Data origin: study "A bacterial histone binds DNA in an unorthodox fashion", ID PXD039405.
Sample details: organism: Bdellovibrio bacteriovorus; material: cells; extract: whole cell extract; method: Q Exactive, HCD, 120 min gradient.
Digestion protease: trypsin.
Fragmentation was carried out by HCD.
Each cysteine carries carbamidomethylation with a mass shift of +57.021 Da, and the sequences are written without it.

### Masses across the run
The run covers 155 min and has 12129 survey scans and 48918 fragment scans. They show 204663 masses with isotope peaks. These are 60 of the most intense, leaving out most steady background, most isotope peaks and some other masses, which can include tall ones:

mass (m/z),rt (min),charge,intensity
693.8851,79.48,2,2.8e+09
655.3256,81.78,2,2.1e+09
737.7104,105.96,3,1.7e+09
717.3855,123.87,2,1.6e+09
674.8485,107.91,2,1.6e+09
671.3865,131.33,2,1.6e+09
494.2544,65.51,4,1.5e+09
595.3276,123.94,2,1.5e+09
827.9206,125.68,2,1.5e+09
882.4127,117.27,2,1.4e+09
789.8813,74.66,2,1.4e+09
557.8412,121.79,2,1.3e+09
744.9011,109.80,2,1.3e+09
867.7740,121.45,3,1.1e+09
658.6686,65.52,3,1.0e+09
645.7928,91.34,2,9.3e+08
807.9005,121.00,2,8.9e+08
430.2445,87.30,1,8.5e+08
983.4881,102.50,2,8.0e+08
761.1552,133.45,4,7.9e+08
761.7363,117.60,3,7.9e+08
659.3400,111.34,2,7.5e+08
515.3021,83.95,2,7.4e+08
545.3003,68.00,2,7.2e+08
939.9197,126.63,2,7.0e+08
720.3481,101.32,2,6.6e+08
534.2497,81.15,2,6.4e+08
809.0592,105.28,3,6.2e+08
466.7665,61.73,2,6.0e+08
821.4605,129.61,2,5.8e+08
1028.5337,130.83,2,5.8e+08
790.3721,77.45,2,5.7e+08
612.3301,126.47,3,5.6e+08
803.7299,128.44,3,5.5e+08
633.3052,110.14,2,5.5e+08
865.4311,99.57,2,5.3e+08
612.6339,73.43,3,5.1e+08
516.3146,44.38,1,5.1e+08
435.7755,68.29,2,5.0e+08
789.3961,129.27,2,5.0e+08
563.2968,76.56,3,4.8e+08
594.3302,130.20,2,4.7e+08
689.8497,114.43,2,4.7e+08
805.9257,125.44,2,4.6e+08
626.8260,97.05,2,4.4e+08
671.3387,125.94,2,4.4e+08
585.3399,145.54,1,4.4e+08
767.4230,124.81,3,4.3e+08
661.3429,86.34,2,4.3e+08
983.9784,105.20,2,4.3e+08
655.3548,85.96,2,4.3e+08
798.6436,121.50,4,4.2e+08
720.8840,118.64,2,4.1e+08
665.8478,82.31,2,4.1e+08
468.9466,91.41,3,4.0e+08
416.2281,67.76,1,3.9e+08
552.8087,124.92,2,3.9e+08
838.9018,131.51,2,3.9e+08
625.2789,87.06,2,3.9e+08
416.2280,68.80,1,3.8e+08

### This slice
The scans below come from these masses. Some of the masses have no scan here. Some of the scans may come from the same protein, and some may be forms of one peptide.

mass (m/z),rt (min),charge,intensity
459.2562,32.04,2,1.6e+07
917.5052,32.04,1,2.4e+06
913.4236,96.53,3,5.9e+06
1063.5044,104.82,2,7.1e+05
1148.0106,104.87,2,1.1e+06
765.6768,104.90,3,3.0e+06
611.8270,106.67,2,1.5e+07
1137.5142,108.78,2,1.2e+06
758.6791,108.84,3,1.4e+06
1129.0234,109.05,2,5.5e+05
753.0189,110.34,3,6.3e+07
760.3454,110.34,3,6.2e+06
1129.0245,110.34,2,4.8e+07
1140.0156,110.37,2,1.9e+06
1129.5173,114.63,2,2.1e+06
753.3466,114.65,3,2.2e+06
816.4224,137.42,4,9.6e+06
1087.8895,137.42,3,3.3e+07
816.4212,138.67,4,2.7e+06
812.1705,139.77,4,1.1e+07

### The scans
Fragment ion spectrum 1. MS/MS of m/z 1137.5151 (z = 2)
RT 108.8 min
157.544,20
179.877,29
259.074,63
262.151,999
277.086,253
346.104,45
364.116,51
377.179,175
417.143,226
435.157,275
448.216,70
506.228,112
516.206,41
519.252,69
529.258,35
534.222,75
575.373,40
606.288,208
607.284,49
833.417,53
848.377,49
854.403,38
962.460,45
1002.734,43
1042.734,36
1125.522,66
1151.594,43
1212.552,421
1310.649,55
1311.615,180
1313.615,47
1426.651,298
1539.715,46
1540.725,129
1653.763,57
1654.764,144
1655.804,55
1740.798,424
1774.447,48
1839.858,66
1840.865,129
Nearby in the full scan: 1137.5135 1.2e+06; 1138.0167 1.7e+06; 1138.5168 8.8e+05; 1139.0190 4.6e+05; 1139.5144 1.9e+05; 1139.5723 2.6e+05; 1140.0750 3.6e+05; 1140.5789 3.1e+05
Fragment assignments: 262.15 = y2; 377.18 = y3; 448.22 = y4; 519.25 = y5; 606.29 = y6; 833.42 = y8; 962.46 = y9; 1125.52 = y10; 1212.55 = y11; 1311.62 = y12; 1426.65 = y13; 1539.72 = y14; 1653.76 = y15; 1740.80 = y16; 1839.86 = y17; 277.09 = b2; 364.12 = b3; 435.16 = b4; 534.22 = b5; 848.38 = b8; 259.07 = b2-H2O; 346.10 = b3-H2O; 417.14 = b4-H2O; 516.21 = b5-H2O; 506.23 = a5; 1840.87 = y17 M+1
Assignment: M(ox)ESAVSNLDVSYENLSAAN(deam)SR
Chance of being right: 99%
Next best: n/a
Protein: Flagellin (fliC1, Q5W1M9)

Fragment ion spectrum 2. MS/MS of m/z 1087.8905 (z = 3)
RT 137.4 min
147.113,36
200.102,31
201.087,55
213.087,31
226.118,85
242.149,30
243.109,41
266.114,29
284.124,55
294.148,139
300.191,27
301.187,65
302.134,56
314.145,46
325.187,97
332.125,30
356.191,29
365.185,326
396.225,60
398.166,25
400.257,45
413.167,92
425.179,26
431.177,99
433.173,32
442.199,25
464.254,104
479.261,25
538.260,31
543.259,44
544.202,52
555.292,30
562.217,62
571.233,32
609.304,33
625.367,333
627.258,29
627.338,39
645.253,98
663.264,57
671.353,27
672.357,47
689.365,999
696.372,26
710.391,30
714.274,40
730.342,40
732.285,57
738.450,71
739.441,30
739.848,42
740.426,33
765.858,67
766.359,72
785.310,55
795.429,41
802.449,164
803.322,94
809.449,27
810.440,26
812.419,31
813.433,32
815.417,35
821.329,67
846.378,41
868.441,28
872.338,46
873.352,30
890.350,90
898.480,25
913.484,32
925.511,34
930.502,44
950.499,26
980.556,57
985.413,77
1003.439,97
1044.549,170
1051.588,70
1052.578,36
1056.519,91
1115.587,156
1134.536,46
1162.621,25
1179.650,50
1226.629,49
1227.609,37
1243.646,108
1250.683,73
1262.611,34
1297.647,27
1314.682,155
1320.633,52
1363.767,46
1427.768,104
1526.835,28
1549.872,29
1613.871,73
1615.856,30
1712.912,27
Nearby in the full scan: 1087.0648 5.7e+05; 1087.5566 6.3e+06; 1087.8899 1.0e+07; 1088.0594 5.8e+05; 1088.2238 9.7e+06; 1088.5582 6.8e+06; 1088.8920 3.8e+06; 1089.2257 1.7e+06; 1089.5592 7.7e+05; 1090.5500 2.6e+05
Fragment assignments: 147.11 = y1; 294.15 = y2; 365.19 = y3; 464.25 = y4; 689.37 = y6; 802.45 = y7; 930.50 = y8; 1044.55 = y9; 1115.59 = y10; 1243.65 = y11; 1314.68 = y12; 1427.77 = y13; 1526.84 = y14; 1613.87 = y15; 302.13 = b3; 431.18 = b4; 562.22 = b5; 663.26 = b6; 821.33 = b8; 1134.54 = b11; 301.19 = y3-CH4SO; 400.26 = y4-CH4SO; 625.37 = y6-CH4SO; 738.45 = y7-CH4SO; 913.48 = y8-NH3; 980.56 = y9-CH4SO; 1051.59 = y10-CH4SO; 1179.65 = y11-CH4SO; 1226.63 = y11-NH3; 1250.68 = y12-CH4SO; 1297.65 = y12-NH3; 1363.77 = y13-CH4SO; 1549.87 = y15-CH4SO; 213.09 = b2-H2O; 284.12 = b3-H2O; 413.17 = b4-H2O; 544.20 = b5-H2O; 645.25 = b6-H2O; 732.29 = b7-H2O; 803.32 = b8-H2O; 890.35 = b9-H2O; 1003.44 = b10-H2O; 200.10 = AQ internal; 201.09 = AE internal; 226.12 = PQ internal; 242.15 = LQ internal; 243.11 = QN internal; 300.19 = SVL internal; 314.15 = QAN internal; 325.19 = PQV internal; 332.13 = AEM internal; 356.19 = LQN internal; 396.23 = PQVA internal; 433.17 = TAEM internal; 543.26 = PQVAM(ox) internal
Assignment: ETAEMTSASILQNTAVSVLAQANQLPQVAM(ox)K at M+1
Chance of being right: 98%
Next best: n/a
Protein: Flagellin (fliC1, Q5W1M9)

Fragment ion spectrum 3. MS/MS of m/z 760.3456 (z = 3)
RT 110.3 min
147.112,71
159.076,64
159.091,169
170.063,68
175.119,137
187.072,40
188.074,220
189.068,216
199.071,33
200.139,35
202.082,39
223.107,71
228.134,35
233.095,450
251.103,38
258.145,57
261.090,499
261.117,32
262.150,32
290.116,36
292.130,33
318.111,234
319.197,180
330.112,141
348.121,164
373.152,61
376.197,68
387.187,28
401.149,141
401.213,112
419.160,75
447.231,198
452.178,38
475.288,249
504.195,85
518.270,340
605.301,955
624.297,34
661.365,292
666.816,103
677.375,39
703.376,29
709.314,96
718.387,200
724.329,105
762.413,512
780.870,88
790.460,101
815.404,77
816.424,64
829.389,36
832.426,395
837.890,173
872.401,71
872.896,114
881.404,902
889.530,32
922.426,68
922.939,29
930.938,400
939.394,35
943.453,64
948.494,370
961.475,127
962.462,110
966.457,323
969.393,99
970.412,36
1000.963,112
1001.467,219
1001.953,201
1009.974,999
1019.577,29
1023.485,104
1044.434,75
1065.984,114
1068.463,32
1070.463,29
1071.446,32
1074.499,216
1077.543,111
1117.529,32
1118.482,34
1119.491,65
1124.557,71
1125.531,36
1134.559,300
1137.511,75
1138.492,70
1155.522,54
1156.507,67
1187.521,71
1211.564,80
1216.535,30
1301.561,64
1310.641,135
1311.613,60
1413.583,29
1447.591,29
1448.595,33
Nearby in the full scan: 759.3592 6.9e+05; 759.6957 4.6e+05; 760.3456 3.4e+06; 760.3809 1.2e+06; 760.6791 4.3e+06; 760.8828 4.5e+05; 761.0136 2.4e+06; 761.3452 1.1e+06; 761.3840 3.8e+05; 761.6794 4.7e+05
Fragment assignments: 175.12 = y1; 262.15 = y2; 376.20 = y3; 447.23 = y4; 518.27 = y5; 605.30 = y6; 718.39 = y7; 832.43 = y8; 961.48 = y9; 1211.56 = y11; 1310.64 = y12; 724.33 = y13^2; 780.87 = y14^2; 837.89 = y15^2; 881.40 = y16^2; 930.94 = y17^2; 966.46 = y18^2; 1009.97 = y19^2; 1074.50 = y20^2; 261.09 = b2; 348.12 = b3; 419.16 = b4; 969.39 = b9; 1068.46 = b10; 1447.59 = b13; 815.40 = y8-NH3; 943.45 = y9-H2O; 872.40 = y16-H2O^2; 872.90 = y16-NH3^2; 922.43 = y17-NH3^2; 1000.96 = y19-H2O^2; 1001.47 = y19-NH3^2; 1065.98 = y20-NH3^2; 330.11 = b3-H2O; 401.15 = b4-H2O; 233.10 = a2; 159.08 = SA internal; 200.14 = NL-CO internal; 202.08 = SN internal; 223.11 = LD(na)-CO internal; 228.13 = NL internal; 251.10 = LD(na) internal; 258.15 = SAV internal; 387.19 = ESAV internal; 452.18 = SNLD(na) internal; 1448.60 = b13 M+1
Assignment: MESAVSNLDVSYENLSAANSR + a sodium ion in place of a proton (+21.982 Da) (site open)
Chance of being right: 90%
Next best: n/a
Protein: Flagellin (fliC1, Q5W1M9)

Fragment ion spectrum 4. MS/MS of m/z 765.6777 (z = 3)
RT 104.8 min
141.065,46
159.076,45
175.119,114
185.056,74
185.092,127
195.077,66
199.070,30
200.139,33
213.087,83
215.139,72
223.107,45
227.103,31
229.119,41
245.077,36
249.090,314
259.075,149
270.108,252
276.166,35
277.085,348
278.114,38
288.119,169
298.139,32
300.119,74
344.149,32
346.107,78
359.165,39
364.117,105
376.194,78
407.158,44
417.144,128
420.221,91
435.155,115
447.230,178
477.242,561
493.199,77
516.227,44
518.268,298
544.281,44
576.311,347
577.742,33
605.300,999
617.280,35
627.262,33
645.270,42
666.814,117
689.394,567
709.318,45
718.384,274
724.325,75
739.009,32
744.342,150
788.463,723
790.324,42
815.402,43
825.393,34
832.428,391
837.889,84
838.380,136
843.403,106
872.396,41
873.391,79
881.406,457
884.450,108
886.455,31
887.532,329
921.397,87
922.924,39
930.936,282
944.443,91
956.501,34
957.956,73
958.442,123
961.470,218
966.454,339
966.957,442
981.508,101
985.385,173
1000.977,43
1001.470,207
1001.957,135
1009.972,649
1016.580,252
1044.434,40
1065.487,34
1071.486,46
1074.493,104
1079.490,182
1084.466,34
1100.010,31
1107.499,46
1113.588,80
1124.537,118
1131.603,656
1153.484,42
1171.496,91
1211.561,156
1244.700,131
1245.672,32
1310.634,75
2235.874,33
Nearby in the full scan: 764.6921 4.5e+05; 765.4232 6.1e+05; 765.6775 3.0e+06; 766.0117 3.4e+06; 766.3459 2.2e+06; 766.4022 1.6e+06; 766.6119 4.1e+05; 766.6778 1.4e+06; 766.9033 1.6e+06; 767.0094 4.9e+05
Relative to scan 3, this peptide measures about 16.00 Da heavier. The peaks in common include that scan's y12, y13^2, y15^2, y16^2, y17^2, y18^2, y19^2 and y20^2. Moved by the same mass: that scan's b2 to 277.09, b3 to 364.12, b4 to 435.16, b9 to 985.39, b10 to 1084.47.
Fragment assignments: 175.12 = y1; 376.19 = y3; 447.23 = y4; 518.27 = y5; 605.30 = y6; 718.38 = y7; 832.43 = y8; 961.47 = y9; 1124.54 = y10; 1211.56 = y11; 1310.63 = y12; 724.33 = y13^2; 837.89 = y15^2; 881.41 = y16^2; 930.94 = y17^2; 966.45 = y18^2; 1009.97 = y19^2; 1074.49 = y20^2; 277.09 = b2; 364.12 = b3; 435.16 = b4; 985.39 = b9; 1084.47 = b10; 1171.50 = b11; 359.17 = y3-NH3; 815.40 = y8-NH3; 944.44 = y9-NH3; 1107.50 = y10-NH3; 872.40 = y16-H2O^2; 1000.98 = y19-H2O^2; 1065.49 = y20-H2O^2; 213.09 = b2-CH4SO; 259.08 = b2-H2O; 300.12 = b3-CH4SO; 346.11 = b3-H2O; 417.14 = b4-H2O; 921.40 = b9-CH4SO; 1153.48 = b11-H2O; 249.09 = a2; 407.16 = a4; 744.34 = prec-CH4SO^3; 141.07 = SA-H2O internal; 159.08 = SA internal; 270.11 = ESA-H2O internal; 288.12 = ESA internal; 966.96 = y18^2 M+1
Assignment: M(ox)ESAVSNLDVSYENLSAANSR, carrying a sodium ion in place of a proton (+21.982 Da) at an undetermined site
Chance of being right: 90%
Next best: n/a
Protein: Flagellin (fliC1, Q5W1M9)

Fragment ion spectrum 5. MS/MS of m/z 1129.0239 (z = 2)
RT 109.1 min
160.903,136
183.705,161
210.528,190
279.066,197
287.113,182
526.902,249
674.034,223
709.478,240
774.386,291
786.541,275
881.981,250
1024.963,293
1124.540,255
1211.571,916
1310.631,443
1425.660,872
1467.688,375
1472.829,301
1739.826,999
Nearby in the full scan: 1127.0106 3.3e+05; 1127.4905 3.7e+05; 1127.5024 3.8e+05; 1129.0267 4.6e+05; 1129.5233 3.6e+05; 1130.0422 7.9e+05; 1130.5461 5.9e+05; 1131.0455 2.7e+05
Against scan 4, this peptide measures about 37.98 Da lighter. Shared peaks include scan 4's y10, y11 and y12.
Fragment assignments: 1124.54 = y10; 1211.57 = y11; 1310.63 = y12; 1425.66 = y13; 1739.83 = y16
Assignment: MESAVSNLDVSYENLSAANSR
Chance of being right: 90%
Next best: n/a
Protein: Flagellin (fliC1, Q5W1M9)

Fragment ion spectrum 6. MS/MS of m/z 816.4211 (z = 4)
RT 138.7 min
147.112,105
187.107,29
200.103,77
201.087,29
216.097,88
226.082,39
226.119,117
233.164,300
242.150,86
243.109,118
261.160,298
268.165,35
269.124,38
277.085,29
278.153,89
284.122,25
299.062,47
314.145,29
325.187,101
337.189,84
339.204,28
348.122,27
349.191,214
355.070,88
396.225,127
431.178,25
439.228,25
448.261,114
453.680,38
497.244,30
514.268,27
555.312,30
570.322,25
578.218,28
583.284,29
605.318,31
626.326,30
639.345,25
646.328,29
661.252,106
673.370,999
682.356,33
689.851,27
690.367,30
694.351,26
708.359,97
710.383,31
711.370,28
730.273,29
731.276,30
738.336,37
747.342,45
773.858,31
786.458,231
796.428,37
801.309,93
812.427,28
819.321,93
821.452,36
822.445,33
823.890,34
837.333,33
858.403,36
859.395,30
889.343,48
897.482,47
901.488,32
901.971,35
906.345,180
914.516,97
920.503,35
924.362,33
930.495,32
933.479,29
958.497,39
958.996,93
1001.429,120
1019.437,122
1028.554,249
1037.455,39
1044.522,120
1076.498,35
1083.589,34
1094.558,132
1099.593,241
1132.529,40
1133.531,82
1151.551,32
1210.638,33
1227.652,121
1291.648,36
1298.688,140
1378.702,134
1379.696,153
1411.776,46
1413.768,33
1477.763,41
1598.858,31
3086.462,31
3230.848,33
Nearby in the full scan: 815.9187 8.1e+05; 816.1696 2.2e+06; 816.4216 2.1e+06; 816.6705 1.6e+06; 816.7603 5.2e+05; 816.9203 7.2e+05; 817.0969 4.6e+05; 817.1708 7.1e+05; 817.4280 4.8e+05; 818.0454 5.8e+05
Fragment assignments: 147.11 = y1; 278.15 = y2; 349.19 = y3; 448.26 = y4; 673.37 = y6; 337.19 = y6^2; 786.46 = y7; 914.52 = y8; 1028.55 = y9; 1099.59 = y10; 1227.65 = y11; 1298.69 = y12; 1411.78 = y13; 431.18 = b4; 578.22 = b5; 837.33 = b8; 924.36 = b9; 1037.46 = b10; 897.48 = y8-NH3; 1210.64 = y11-NH3; 284.12 = b3-H2O; 661.25 = b6-H2O; 819.32 = b8-H2O; 906.35 = b9-H2O; 1019.44 = b10-H2O; 1132.53 = b11-H2O; 187.11 = VS internal; 200.10 = AQ internal; 201.09 = AE internal; 216.10 = NT internal; 226.12 = PQ internal; 242.15 = LQ internal; 243.11 = QN internal; 277.09 = EM(ox) internal; 314.15 = QAN internal; 325.19 = PQV internal; 339.20 = QLP internal; 348.12 = AEM(ox) internal; 396.23 = PQVA internal; 1133.53 = b11-H2O M+1
Assignment: ETAEM(ox)TSASILQNTAVSVLAQANQLPQVAMK at M+2
Chance of being right: 99%
Next best: n/a
Protein: Flagellin (fliC1, Q5W1M9)

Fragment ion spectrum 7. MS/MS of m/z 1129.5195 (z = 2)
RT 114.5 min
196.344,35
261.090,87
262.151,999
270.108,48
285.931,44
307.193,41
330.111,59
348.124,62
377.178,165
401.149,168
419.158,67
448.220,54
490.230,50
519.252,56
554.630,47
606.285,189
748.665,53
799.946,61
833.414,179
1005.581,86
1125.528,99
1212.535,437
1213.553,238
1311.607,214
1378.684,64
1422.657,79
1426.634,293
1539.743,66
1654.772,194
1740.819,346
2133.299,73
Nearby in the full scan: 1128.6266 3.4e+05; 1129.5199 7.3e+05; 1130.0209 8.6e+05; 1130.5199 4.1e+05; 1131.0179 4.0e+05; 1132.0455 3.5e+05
Against scan 5, this peptide measures about 0.99 Da heavier. Shifted by that mass: that scan's y10 to 1125.53, y12 to 1311.61, y13 to 1426.63, y16 to 1740.82.
Fragment assignments: 262.15 = y2; 377.18 = y3; 448.22 = y4; 519.25 = y5; 606.29 = y6; 833.41 = y8; 1125.53 = y10; 1212.54 = y11; 1311.61 = y12; 1426.63 = y13; 1539.74 = y14; 1740.82 = y16; 261.09 = b2; 348.12 = b3; 419.16 = b4; 330.11 = b3-H2O; 401.15 = b4-H2O
Assignment: MESAVSNLDVSYENLSAAN(deam)SR
Chance of being right: 99%
Next best: n/a
Protein: Flagellin (fliC1, Q5W1M9)

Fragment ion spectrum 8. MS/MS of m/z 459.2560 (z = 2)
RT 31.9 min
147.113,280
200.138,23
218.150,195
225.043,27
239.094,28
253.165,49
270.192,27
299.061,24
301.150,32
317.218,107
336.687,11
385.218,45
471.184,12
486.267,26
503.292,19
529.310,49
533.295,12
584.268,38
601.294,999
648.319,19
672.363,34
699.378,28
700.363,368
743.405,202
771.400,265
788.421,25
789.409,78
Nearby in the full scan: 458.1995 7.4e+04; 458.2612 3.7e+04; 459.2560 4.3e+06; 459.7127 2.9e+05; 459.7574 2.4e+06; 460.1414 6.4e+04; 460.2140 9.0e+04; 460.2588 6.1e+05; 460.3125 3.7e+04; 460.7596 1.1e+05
Fragment assignments: 147.11 = y1; 218.15 = y2; 317.22 = y3; 533.30 = y5; 648.32 = y6; 270.19 = b2; 385.22 = b3; 486.27 = b4; 601.29 = b5; 301.15 = b5^2; 700.36 = b6; 771.40 = b7; 200.14 = y2-H2O; 253.17 = b2-NH3; 584.27 = b5-NH3; 672.36 = a6; 743.41 = a7
Assignment: IRDTDVAK
Chance of being right: 99%
Next best: n/a
Protein: Flagellin (fliC1, Q5W1M9)

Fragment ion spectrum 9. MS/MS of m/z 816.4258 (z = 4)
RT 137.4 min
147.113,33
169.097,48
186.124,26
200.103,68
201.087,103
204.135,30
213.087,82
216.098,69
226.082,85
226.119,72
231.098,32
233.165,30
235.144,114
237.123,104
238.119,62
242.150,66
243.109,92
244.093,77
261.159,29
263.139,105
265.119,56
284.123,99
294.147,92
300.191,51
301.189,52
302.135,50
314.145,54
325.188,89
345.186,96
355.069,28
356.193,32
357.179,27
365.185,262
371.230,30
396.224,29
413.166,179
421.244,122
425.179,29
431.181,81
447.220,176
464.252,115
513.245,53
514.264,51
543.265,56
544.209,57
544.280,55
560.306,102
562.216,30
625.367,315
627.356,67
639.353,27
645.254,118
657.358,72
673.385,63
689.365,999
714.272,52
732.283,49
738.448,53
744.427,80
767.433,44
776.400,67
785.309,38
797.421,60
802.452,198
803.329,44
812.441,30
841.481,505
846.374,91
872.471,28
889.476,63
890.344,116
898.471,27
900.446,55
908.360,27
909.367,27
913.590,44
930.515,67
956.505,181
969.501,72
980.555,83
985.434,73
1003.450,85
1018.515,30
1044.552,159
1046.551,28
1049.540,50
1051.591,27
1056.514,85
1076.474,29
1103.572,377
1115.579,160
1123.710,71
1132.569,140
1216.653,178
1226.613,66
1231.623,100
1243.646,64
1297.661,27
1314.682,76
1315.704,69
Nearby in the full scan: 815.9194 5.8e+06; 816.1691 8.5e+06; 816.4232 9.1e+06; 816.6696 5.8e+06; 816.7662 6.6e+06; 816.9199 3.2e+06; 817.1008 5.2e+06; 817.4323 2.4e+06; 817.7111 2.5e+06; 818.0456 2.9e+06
Fragment assignments: 147.11 = y1; 294.15 = y2; 365.19 = y3; 464.25 = y4; 689.37 = y6; 345.19 = y6^2; 802.45 = y7; 930.52 = y8; 1044.55 = y9; 1115.58 = y10; 1243.65 = y11; 1314.68 = y12; 231.10 = b2; 302.14 = b3; 431.18 = b4; 562.22 = b5; 908.36 = b9; 301.19 = y3-CH4SO; 625.37 = y6-CH4SO; 738.45 = y7-CH4SO; 980.56 = y9-CH4SO; 514.26 = y9-NH3^2; 1051.59 = y10-CH4SO; 1226.61 = y11-NH3; 1297.66 = y12-NH3; 213.09 = b2-H2O; 284.12 = b3-H2O; 413.17 = b4-H2O; 544.21 = b5-H2O; 645.25 = b6-H2O; 732.28 = b7-H2O; 803.33 = b8-H2O; 1003.45 = b10-H2O; 200.10 = AQ internal; 201.09 = AE internal; 216.10 = NT internal; 226.12 = PQ internal; 242.15 = LQ internal; 243.11 = QN internal; 300.19 = SVL internal; 314.15 = QAN internal; 325.19 = PQV internal; 356.19 = LQN internal; 371.23 = SVLA internal; 396.22 = PQVA internal; 909.37 = b9 M+1
Assignment: ETAEMTSASILQNTAVSVLAQANQLPQVAM(ox)K at M+2
Chance of being right: 85%
Next best: something unlisted, probability 15%
Protein: Flagellin (fliC1, Q5W1M9)

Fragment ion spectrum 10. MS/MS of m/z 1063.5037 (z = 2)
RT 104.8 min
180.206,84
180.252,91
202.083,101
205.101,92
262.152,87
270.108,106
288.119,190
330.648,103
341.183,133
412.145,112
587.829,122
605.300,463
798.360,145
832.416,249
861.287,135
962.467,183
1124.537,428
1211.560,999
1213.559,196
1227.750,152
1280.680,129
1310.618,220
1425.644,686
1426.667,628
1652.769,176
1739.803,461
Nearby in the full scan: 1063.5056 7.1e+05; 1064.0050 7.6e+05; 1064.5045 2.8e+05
Against scan 5, this peptide measures about 131.04 Da lighter. Recurring here: that scan's y10, y11, y12, y13 and y16.
Fragment assignments: 262.15 = y2; 605.30 = y6; 832.42 = y8; 1124.54 = y10; 1211.56 = y11; 1310.62 = y12; 1425.64 = y13; 1652.77 = y15; 1739.80 = y16; 288.12 = b3; 270.11 = b3-H2O; 798.36 = b8-H2O; 202.08 = SN internal
Assignment: ESAVSNLDVSYENLSAANSR
Chance of being right: 99%
Next best: n/a
Protein: Flagellin (fliC1, Q5W1M9)

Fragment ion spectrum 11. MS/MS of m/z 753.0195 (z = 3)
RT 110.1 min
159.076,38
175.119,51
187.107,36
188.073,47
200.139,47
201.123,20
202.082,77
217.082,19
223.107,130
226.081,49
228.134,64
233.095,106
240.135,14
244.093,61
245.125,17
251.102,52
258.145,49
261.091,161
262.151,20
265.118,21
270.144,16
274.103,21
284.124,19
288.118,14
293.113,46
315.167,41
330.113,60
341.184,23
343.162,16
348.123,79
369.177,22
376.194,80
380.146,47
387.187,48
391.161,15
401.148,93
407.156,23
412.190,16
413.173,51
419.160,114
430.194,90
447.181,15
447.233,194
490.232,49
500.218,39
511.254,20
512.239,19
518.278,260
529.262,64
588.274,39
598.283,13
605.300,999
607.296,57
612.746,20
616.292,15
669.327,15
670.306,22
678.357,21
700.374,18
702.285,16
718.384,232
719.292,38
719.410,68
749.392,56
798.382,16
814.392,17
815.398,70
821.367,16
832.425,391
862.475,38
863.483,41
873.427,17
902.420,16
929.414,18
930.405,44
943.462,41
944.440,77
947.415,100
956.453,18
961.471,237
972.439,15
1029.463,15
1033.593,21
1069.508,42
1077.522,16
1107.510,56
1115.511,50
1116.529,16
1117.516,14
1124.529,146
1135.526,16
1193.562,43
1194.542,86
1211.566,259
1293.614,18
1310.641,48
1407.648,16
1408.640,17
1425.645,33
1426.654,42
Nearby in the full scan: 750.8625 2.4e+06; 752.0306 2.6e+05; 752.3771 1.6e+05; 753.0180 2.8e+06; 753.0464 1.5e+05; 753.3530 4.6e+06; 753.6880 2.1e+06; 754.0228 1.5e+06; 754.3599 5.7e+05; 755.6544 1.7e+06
The same neutral mass as scan 5, in a different charge state. The peaks in common include that scan's y10, y11 and y12.
Fragment assignments: 175.12 = y1; 262.15 = y2; 376.19 = y3; 447.23 = y4; 605.30 = y6; 718.38 = y7; 832.43 = y8; 961.47 = y9; 1124.53 = y10; 1211.57 = y11; 1310.64 = y12; 261.09 = b2; 348.12 = b3; 419.16 = b4; 947.42 = b9; 245.13 = y2-NH3; 588.27 = y6-NH3; 700.37 = y7-H2O; 815.40 = y8-NH3; 943.46 = y9-H2O; 944.44 = y9-NH3; 1107.51 = y10-NH3; 1193.56 = y11-H2O; 1194.54 = y11-NH3; 1293.61 = y12-NH3; 1407.65 = y13-H2O; 1408.64 = y13-NH3; 330.11 = b3-H2O; 401.15 = b4-H2O; 500.22 = b5-H2O; 702.29 = b7-NH3; 929.41 = b9-H2O; 1029.46 = b10-NH3; 1115.51 = b11-H2O; 233.10 = a2; 159.08 = SA internal; 187.11 = VS internal; 200.14 = NL-CO internal; 201.12 = LS internal; 202.08 = SN internal; 217.08 = ES internal; 223.11 = SY-CO internal; 226.08 = EN-H2O internal; 228.13 = NL internal; 240.14 = SAV-H2O internal; 244.09 = EN internal; 251.10 = SY internal; 258.15 = SAV internal; 265.12 = YE-CO internal; 288.12 = ESA internal; 293.11 = YE internal; 315.17 = SNL internal; 343.16 = NLD internal; 380.15 = SYE internal; 387.19 = ESAV internal; 407.16 = YEN internal; 430.19 = SNLD internal
Assignment: MESAVSNLDVSYENLSAANSR
Chance of being right: 99%
Next best: n/a
Protein: Flagellin (fliC1, Q5W1M9)

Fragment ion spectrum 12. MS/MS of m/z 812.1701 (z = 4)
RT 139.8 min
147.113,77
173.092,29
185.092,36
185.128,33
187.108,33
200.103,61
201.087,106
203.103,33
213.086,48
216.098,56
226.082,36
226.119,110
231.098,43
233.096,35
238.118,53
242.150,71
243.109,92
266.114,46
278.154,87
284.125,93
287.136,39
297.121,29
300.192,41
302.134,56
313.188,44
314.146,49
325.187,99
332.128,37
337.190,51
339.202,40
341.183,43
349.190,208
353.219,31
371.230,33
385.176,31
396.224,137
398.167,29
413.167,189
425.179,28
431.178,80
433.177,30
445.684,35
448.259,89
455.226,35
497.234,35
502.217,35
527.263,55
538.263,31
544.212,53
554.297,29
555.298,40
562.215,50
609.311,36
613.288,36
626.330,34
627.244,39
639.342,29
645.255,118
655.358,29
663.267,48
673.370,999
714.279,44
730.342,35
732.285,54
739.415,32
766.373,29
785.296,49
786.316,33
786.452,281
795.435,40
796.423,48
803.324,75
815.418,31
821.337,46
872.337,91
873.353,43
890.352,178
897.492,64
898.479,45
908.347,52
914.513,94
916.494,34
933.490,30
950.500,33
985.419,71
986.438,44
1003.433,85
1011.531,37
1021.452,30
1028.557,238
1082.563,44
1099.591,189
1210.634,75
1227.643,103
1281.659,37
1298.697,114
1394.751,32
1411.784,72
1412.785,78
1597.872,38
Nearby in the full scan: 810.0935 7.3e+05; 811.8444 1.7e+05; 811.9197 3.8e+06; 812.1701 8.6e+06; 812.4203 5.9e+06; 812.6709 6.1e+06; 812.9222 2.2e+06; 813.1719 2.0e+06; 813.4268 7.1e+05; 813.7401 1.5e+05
Fragment assignments: 147.11 = y1; 278.15 = y2; 349.19 = y3; 448.26 = y4; 673.37 = y6; 337.19 = y6^2; 786.45 = y7; 914.51 = y8; 1028.56 = y9; 1099.59 = y10; 1227.64 = y11; 1298.70 = y12; 1411.78 = y13; 1597.87 = y15; 231.10 = b2; 302.13 = b3; 431.18 = b4; 562.22 = b5; 663.27 = b6; 821.34 = b8; 1021.45 = b10; 897.49 = y8-NH3; 1011.53 = y9-NH3; 1082.56 = y10-NH3; 1210.63 = y11-NH3; 1281.66 = y12-NH3; 1394.75 = y13-NH3; 213.09 = b2-H2O; 284.13 = b3-H2O; 413.17 = b4-H2O; 544.21 = b5-H2O; 645.26 = b6-H2O; 732.29 = b7-H2O; 803.32 = b8-H2O; 890.35 = b9-H2O; 1003.43 = b10-H2O; 203.10 = a2; 173.09 = TA internal; 185.13 = LA internal; 187.11 = VS internal; 200.10 = AQ internal; 201.09 = AE internal; 216.10 = NT internal; 226.12 = PQ internal; 233.10 = MT internal; 242.15 = LQ internal; 243.11 = QN internal; 287.14 = NTA internal; 300.19 = SVL internal; 313.19 = LAQ internal; 314.15 = QAN internal; 325.19 = PQV internal; 332.13 = AEM internal; 339.20 = QLP internal; 371.23 = SVLA internal; 396.22 = PQVA internal; 433.18 = TAEM internal; 527.26 = PQVAM internal; 1412.79 = y13 M+1
Assignment: ETAEMTSASILQNTAVSVLAQANQLPQVAMK at M+1
Chance of being right: 95%
Next best: n/a
Protein: Flagellin (fliC1, Q5W1M9)

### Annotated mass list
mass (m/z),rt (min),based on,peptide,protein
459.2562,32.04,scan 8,IRDTDVAK,fliC1
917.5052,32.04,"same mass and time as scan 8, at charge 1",IRDTDVAK,fliC1
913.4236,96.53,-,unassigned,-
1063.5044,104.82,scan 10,ESAVSNLDVSYENLSAANSR,fliC1
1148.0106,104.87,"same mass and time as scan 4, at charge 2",M(ox)ESAVSNLDVSYENLSAANSR + a sodium ion in place of a proton (+21.982 Da) (site open),fliC1
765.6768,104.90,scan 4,"M(ox)ESAVSNLDVSYENLSAANSR plus a sodium ion in place of a proton (+21.982 Da), site not determined",fliC1
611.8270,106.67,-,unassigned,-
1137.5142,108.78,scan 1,M(ox)ESAVSNLDVSYENLSAAN(deam)SR,fliC1
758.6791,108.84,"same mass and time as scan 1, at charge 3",M(ox)ESAVSNLDVSYENLSAAN(deam)SR,fliC1
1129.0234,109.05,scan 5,MESAVSNLDVSYENLSAANSR,fliC1
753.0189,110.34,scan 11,MESAVSNLDVSYENLSAANSR,fliC1
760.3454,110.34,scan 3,"MESAVSNLDVSYENLSAANSR, carrying a sodium ion in place of a proton (+21.982 Da) at an undetermined site",fliC1
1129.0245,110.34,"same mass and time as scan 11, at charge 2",MESAVSNLDVSYENLSAANSR,fliC1
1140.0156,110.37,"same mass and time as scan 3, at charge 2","MESAVSNLDVSYENLSAANSR, carrying a sodium ion in place of a proton (+21.982 Da) at an undetermined site",fliC1
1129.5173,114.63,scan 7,MESAVSNLDVSYENLSAAN(deam)SR,fliC1
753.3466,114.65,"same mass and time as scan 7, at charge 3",MESAVSNLDVSYENLSAAN(deam)SR,fliC1
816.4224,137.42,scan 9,ETAEMTSASILQNTAVSVLAQANQLPQVAM(ox)K at M+2,fliC1
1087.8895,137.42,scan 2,ETAEMTSASILQNTAVSVLAQANQLPQVAM(ox)K at M+1,fliC1
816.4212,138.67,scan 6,ETAEM(ox)TSASILQNTAVSVLAQANQLPQVAMK at M+2,fliC1
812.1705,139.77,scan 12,ETAEMTSASILQNTAVSVLAQANQLPQVAMK at M+1,fliC1

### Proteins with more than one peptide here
- Scans 1, 2, 3, 4, 5, 6, 7, 8, 9, 10, 11 and 12: 4 peptides of Flagellin (fliC1, Q5W1M9). These scans cover residues 213-272 of its 274 residues.